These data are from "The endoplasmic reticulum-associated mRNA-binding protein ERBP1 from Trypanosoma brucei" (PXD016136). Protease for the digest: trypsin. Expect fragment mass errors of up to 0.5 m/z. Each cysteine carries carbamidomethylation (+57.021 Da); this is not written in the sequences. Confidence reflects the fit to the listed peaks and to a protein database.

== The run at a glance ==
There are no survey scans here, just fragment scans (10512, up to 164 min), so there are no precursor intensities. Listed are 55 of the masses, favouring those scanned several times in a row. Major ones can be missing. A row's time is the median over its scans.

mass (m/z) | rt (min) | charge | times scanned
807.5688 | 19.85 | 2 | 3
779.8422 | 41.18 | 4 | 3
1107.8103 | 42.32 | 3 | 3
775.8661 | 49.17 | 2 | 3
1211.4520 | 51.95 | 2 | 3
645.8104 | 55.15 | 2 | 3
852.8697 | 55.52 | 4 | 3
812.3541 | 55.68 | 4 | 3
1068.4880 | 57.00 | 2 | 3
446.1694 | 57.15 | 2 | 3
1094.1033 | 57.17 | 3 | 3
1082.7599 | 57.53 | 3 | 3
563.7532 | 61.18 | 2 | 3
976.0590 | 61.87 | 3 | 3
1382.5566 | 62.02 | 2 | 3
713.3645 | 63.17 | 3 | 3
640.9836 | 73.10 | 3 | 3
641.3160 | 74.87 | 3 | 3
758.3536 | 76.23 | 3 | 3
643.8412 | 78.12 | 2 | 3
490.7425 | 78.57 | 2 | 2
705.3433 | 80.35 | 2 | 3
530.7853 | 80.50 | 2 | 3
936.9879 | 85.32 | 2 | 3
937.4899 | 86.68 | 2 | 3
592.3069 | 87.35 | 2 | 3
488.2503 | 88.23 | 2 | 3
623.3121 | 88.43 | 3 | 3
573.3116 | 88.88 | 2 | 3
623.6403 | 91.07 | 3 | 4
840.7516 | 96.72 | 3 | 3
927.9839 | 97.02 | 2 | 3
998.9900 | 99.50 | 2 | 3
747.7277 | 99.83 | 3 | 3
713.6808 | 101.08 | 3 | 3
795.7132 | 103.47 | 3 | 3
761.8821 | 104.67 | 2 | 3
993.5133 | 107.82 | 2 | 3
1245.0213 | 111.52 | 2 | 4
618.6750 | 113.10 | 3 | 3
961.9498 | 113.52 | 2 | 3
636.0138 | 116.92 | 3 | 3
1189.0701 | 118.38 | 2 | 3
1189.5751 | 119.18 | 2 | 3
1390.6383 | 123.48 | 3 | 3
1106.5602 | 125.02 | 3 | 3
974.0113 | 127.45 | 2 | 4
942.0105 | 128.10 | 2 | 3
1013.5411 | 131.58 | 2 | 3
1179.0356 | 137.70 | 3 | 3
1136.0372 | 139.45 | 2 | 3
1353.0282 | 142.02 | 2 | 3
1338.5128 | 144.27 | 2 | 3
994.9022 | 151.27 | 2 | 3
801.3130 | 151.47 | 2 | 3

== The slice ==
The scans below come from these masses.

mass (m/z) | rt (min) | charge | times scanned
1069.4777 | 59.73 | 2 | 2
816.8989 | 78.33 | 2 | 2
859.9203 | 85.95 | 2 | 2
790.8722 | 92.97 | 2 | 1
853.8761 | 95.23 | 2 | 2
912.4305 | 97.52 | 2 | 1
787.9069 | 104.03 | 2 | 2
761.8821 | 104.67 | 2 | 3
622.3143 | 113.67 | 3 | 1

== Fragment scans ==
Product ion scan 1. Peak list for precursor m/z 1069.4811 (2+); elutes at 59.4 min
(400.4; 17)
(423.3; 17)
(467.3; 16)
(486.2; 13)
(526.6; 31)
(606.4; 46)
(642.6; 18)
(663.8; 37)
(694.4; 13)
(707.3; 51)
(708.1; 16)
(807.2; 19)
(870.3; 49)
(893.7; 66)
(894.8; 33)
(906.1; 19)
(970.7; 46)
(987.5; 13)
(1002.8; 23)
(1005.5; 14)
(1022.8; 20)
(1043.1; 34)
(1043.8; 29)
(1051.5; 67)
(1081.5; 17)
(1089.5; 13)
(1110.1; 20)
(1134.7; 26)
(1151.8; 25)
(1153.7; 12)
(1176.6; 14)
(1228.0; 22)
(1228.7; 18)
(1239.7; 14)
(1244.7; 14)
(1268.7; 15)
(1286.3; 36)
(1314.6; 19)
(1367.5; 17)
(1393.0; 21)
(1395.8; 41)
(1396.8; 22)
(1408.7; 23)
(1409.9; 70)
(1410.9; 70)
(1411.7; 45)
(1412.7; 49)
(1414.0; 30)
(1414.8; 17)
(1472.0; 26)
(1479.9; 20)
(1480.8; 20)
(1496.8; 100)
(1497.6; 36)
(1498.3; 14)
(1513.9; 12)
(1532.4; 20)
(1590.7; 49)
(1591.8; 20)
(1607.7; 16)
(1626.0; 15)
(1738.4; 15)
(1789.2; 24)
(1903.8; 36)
Sequences that fit: {"VDNALQSGN(+0.98)SQESVTEQDSK at M+1": "75%"}
Fragment annotation: 606.4 y5, 707.3 y6, 893.7 y8, 1022.8 y9, 1409.9 y13, 1496.8 y14, 400.4 b4, 987.5 b10, 1244.7 b12, 1789.2 b17, 1903.8 b18, 1005.5 y9-17, 1479.9 y14-17, 1314.6 b13-17, 1412.7 b14-18, 1513.9 b15-18, 708.1 y6 13C, 894.8 y8 13C, 1410.9 y13 13C, 1480.8 y14-17 13C

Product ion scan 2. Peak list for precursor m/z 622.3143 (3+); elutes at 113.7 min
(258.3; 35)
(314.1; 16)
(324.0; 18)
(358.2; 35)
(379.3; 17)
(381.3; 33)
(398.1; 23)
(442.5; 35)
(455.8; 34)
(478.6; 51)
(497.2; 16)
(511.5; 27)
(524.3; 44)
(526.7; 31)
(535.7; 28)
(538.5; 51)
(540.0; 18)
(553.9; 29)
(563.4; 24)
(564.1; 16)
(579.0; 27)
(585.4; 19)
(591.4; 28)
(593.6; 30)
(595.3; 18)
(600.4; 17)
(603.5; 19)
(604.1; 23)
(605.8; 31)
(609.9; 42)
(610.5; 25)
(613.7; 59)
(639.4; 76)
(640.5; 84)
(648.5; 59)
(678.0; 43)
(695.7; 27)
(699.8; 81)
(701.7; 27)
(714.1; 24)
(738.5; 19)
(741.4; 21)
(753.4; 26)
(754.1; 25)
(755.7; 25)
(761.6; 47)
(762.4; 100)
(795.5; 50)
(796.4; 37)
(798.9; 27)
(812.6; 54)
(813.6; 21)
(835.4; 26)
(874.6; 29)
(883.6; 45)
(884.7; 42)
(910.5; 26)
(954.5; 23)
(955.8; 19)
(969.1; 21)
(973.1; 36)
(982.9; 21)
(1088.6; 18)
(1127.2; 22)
Sequences that fit: {"TLQLLKVGEEDDGEYR": "50%"}
Fragment annotation: 524.3 y4, 639.4 y5, 883.6 y7, 442.5 y7^2, 535.7 y9^2, 699.8 b13^2, 755.7 b14-18^2

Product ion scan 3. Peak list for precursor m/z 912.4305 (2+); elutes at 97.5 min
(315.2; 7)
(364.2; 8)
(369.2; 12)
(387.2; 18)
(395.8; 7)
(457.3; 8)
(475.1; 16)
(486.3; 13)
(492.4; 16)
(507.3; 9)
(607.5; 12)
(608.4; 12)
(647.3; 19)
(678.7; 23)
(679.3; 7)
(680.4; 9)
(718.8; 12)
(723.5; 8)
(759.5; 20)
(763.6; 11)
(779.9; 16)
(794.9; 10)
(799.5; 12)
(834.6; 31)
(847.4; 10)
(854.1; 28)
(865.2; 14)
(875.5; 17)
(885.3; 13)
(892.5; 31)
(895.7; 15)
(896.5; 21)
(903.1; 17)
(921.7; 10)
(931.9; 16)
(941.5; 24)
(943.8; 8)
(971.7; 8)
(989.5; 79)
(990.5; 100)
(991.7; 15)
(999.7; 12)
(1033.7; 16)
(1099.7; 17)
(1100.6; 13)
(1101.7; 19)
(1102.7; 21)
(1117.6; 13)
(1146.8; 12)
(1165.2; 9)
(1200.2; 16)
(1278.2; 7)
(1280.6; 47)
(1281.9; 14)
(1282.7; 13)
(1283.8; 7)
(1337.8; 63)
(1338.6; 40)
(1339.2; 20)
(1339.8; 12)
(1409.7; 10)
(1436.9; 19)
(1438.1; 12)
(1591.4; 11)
Sequences that fit: {"MPSAVGYQPTLADEMGR at M+1": "99%"}
Fragment annotation: 492.4 y4, 607.5 y5, 892.5 y8, 989.5 y9, 1117.6 y10, 1280.6 y11, 1337.8 y12, 1436.9 y13, 387.2 b4, 486.3 b5, 834.6 b8, 875.5 y8-17, 1099.7 y10-18, 369.2 b4-18, 678.7 y6 or a7, 903.1 p-18^2, 1100.6 y10-18 13C, 1438.1 y13 13C

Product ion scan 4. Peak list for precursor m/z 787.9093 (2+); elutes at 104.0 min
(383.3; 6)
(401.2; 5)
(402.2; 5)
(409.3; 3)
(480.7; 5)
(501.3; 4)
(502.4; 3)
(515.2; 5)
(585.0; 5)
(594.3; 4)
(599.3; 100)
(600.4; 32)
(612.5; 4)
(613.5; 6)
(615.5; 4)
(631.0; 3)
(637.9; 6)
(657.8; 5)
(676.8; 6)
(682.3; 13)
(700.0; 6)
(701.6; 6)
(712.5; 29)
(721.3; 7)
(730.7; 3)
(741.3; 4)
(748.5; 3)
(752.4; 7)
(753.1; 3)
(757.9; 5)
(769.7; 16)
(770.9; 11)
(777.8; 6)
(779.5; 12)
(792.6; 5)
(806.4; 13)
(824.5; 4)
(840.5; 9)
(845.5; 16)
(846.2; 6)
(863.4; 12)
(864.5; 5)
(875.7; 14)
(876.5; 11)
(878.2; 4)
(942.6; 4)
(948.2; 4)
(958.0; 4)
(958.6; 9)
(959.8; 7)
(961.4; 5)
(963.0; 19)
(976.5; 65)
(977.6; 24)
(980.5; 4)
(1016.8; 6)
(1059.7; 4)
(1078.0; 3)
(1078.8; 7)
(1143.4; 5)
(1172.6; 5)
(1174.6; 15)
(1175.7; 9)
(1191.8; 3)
Sequences that fit: {"LADALDTYIPTPER": "40%", "LAEALDSYIPTPER": "35%"}
Fragment annotation, taking the likeliest candidate: 401.2 y3, 712.5 y6, 875.7 y7, 976.5 y8, 863.4 b8, 1174.6 b11, 682.3 b7-18, 845.5 b8-18, 599.3 y5 or b6, 958.6 b9-18 or y8-18, 864.5 b8 13C, 977.6 y8 13C, 1175.7 b11 13C

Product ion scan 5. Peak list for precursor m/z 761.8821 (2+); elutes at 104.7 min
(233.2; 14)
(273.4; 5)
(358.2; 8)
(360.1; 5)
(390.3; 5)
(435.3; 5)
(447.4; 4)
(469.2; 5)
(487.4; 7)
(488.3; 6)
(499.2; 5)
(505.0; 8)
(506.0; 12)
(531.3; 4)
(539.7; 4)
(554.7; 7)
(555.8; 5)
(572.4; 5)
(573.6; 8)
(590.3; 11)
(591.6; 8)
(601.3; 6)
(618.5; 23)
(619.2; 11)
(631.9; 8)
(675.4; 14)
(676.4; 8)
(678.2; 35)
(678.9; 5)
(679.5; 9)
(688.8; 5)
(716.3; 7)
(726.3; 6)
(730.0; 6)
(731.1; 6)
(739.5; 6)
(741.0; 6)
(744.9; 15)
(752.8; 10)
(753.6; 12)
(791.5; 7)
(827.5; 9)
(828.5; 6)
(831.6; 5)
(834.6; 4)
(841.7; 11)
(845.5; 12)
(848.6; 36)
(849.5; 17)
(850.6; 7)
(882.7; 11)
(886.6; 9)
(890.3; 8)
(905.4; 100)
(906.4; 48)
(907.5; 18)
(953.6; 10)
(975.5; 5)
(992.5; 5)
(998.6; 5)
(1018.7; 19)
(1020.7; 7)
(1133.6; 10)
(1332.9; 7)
Sequences that fit: {"FLEDIGGIM(+15.99)ENIR": "99%"}
Fragment annotation: 531.3 y4, 678.2 y5, 791.5 y6, 848.6 y7, 905.4 y8, 1018.7 y9, 1133.6 y10, 631.9 y11^2, 390.3 b3, 618.5 b5, 675.4 b6, 845.5 b8, 992.5 b9, 831.6 y7-17, 679.5 y12-18^2, 487.4 b4-18, 827.5 b8-18, 233.2 a2, 590.3 a5, 752.8 p-18^2, 676.4 b6 13C, 828.5 b8-18 13C, 849.5 y7 13C, 906.4 y8 13C

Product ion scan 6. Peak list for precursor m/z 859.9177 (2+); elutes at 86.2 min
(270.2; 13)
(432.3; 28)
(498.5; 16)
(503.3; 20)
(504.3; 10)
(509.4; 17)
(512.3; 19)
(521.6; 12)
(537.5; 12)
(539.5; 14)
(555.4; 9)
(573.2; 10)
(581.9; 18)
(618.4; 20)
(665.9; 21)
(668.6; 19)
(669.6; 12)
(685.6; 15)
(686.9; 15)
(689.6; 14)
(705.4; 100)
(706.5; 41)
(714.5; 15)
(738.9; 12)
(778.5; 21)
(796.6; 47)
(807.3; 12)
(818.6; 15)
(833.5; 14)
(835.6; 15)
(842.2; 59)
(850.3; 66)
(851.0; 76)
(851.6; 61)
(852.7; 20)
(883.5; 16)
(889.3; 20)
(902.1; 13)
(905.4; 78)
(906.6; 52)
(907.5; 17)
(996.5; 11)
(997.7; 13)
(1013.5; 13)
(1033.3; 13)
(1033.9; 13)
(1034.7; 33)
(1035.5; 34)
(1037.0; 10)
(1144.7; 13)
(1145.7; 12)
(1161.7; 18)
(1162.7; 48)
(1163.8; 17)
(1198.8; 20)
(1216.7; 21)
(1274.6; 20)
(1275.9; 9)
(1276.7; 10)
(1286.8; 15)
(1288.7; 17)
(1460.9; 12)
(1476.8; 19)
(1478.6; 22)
Sequences that fit: {"QISNLQQ(+0.98)SISDAEQR at M+1": "70%", "Q(+0.98)ISNLQQ(+0.98)SISDAEQR": "5%", "Q(+0.98)ISNLQ(+0.98)QSISDAEQR": "5%"}
Fragment annotation, taking the likeliest candidate: 432.3 y3, 503.3 y4, 618.4 y5, 705.4 y6, 818.6 y7, 905.4 y8, 1034.7 y9, 1162.7 y10, 581.9 y10^2, 1476.8 y13, 738.9 y13^2, 1013.5 b9, 1286.8 b12, 883.5 b8-17, 1198.8 b11-17, 850.3 p-18^2, 706.5 y6 13C, 906.6 y8 13C, 1163.8 y10 13C

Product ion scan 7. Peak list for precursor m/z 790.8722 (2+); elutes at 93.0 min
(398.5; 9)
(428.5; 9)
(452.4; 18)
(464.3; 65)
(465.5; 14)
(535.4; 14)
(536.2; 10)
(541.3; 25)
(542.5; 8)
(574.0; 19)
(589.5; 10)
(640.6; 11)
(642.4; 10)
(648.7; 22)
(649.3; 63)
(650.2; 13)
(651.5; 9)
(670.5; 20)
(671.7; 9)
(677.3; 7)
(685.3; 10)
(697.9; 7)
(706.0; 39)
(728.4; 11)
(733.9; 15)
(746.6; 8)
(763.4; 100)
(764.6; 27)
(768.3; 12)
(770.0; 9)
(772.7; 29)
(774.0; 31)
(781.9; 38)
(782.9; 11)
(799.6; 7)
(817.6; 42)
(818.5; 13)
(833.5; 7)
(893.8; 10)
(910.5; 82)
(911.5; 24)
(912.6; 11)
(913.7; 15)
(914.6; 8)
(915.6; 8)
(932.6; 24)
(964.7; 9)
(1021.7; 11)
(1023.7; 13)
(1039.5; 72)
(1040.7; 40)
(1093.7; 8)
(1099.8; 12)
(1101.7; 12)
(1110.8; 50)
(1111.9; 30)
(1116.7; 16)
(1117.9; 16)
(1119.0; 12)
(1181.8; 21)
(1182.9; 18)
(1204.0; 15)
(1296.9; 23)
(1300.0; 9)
Sequences that fit: {"GLIDAAEFNNASSDR at M+1": "99%"}
Fragment annotation: 464.3 y4, 535.4 y5, 649.3 y6, 763.4 y7, 910.5 y8, 1039.5 y9, 1110.8 y10, 1181.8 y11, 541.3 b6, 670.5 b7, 817.6 b8, 1116.7 b11, 746.6 y7-17, 1093.7 y10-17, 452.4 b5-18, 799.6 b8-18, 913.7 b9-18, 781.9 p-18^2, 465.5 y4 13C, 542.5 b6 13C, 650.2 y6 13C, 671.7 b7 13C, 764.6 y7 13C, 818.5 b8 13C, 911.5 y8 13C, 1040.7 y9 13C, 1111.9 y10 13C, 1182.9 y11 13C

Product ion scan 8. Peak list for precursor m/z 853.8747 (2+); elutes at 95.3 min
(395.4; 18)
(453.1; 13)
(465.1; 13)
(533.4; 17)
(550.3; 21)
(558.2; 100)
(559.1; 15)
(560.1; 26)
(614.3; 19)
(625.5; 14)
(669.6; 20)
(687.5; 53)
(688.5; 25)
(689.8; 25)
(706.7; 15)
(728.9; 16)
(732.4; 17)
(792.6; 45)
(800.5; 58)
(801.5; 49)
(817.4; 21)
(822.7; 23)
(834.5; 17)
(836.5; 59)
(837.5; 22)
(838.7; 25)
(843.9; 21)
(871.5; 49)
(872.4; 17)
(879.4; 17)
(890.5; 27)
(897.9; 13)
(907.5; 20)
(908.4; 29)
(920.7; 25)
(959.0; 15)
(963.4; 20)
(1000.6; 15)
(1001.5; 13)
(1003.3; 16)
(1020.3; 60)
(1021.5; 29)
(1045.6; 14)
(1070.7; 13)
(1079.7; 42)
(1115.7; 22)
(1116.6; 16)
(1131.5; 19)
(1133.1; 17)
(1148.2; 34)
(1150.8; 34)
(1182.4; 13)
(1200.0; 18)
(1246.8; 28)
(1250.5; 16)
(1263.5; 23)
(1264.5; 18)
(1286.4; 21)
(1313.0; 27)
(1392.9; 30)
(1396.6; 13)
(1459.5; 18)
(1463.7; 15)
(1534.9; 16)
Sequences that fit: {"SVEEFDEAIEYM(+15.99)TK": "99%"}
Fragment annotation: 395.4 y3, 558.2 y4, 687.5 y5, 800.5 y6, 871.5 y7, 1000.6 y8, 1115.7 y9, 836.5 b7, 907.5 b8, 1020.3 b9, 1459.5 b12, 1131.5 b10-18, 559.1 y4 13C, 688.5 y5 13C, 837.5 b7 13C, 872.4 y7 13C, 1021.5 b9 13C, 1116.6 y9 13C

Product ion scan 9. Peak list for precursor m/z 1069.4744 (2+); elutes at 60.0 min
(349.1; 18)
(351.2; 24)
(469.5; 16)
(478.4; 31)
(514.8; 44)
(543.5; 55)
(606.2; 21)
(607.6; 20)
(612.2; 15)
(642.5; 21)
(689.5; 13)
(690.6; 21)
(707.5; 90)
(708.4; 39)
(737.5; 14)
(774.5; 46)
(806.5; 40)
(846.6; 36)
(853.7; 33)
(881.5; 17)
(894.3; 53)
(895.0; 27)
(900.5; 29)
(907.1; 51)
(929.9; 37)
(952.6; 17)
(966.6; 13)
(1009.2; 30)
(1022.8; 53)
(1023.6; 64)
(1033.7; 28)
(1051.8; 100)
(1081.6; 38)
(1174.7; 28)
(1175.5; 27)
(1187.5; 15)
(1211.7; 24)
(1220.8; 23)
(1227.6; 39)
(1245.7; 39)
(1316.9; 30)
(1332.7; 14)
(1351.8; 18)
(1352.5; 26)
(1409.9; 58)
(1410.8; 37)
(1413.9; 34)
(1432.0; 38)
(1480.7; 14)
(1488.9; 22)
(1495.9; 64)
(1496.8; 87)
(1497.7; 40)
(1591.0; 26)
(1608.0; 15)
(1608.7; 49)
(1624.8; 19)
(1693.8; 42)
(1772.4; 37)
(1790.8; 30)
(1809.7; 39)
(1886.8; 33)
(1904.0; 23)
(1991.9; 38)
Sequences that fit: {"VDN(+0.98)ALQSGNSQ(+0.98)ESVTEQDSK": "55%", "VDN(+0.98)ALQSGN(+0.98)SQESVTEQDSK": "15%", "VDN(+0.98)ALQSGNSQESVTEQ(+0.98)DSK": "10%", "VDNALQ(+0.98)SGNSQ(+0.98)ESVTEQDSK": "5%"}
Fragment annotation, taking the likeliest candidate: 349.1 y3, 606.2 y5, 707.5 y6, 806.5 y7, 1022.8 y9, 1352.5 y12, 1409.9 y13, 1496.8 y14, 1624.8 y15, 642.5 b6, 900.5 b9, 1245.7 b12, 1332.7 b13, 1432.0 b14, 1991.9 b19, 689.5 y6-18, 690.6 y6-17, 1220.8 y11-18, 1227.6 b12-18, 708.4 y6 13C, 1410.8 y13 13C, 1497.7 y14 13C

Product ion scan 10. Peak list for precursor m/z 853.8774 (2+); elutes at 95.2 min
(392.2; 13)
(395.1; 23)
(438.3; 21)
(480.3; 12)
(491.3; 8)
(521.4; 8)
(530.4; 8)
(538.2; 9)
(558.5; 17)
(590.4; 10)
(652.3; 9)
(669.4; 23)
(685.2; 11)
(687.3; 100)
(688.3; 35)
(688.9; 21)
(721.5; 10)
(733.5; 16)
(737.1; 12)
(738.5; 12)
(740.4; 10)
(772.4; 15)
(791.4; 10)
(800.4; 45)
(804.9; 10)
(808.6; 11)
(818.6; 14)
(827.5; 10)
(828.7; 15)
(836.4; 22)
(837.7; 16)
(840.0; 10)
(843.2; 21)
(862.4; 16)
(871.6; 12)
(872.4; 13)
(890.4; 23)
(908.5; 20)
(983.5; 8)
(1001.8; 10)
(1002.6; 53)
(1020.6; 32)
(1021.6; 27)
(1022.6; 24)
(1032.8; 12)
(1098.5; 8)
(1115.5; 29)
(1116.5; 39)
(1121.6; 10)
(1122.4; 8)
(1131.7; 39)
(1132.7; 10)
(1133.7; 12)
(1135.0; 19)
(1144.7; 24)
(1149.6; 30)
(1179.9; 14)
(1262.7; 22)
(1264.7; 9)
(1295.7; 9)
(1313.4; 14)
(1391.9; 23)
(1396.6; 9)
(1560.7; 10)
The same precursor as scan 8 and at about the same time. The peaks in common include scan 8's b7, b9, y3, y5, y6, y7 and y9.
Sequences that fit: {"SVEEFDEAIEYM(+15.99)TK": "99%"}
Fragment annotation: 395.1 y3, 687.3 y5, 800.4 y6, 871.6 y7, 1115.5 y9, 1262.7 y10, 1391.9 y11, 836.4 b7, 1020.6 b9, 1149.6 b10, 1560.7 b13, 669.4 y5-18, 983.5 y8-17, 1098.5 y9-17, 1002.6 b9-18, 1131.7 b10-18, 558.5 y4 or y9^2, 688.3 y5 13C, 1132.7 b10-18 13C

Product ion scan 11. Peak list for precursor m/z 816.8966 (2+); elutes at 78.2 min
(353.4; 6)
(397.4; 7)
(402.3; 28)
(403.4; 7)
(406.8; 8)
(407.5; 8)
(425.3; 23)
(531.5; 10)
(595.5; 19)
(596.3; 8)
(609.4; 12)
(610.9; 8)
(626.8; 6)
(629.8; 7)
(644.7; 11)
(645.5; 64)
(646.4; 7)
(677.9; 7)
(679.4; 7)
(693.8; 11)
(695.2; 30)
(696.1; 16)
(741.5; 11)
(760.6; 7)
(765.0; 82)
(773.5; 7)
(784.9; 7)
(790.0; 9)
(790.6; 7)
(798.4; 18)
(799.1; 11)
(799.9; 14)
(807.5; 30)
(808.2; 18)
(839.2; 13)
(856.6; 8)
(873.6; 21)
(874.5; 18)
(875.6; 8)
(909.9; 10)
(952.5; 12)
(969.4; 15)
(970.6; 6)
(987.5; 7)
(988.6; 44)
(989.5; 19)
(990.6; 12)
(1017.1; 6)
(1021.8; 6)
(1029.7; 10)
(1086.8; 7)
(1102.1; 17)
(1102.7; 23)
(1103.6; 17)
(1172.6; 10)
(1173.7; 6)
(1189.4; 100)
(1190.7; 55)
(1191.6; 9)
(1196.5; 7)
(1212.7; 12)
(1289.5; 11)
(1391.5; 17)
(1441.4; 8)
Sequences that fit: {"ELTVSNN(+0.98)DINEAGVR at M+1": "85%"}
Fragment annotation: 402.3 y4, 531.5 y5, 645.5 y6, 873.6 y8, 988.6 y9, 1102.7 y10, 1189.4 y11, 595.5 y11^2, 874.5 b8, 987.5 b9, 1172.6 y11-17, 425.3 b4-18, 1212.7 b11-18, 741.5 y7-17 or b7-18, 807.5 p-18^2, 403.4 y4 13C, 646.4 y6 13C, 875.6 b8 13C, 989.5 y9 13C, 1103.6 y10 13C, 1173.7 y11-17 13C

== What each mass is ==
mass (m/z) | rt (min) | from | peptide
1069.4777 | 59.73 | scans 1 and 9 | VDNALQSGN(+0.98)SQESVTEQDSK at M+1 (uncertain)
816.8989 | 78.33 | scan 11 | ELTVSNN(+0.98)DINEAGVR at M+1
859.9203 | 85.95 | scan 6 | QISNLQQ(+0.98)SISDAEQR at M+1 (modification uncertain)
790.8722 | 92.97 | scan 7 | GLIDAAEFNNASSDR at M+1
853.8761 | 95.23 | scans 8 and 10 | SVEEFDEAIEYM(+15.99)TK
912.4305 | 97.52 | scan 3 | MPSAVGYQPTLADEMGR at M+1
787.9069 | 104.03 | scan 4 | LADALDTYIPTPER (only a guess)
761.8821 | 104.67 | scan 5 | FLEDIGGIM(+15.99)ENIR
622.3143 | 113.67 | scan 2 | TLQLLKVGEEDDGEYR (uncertain)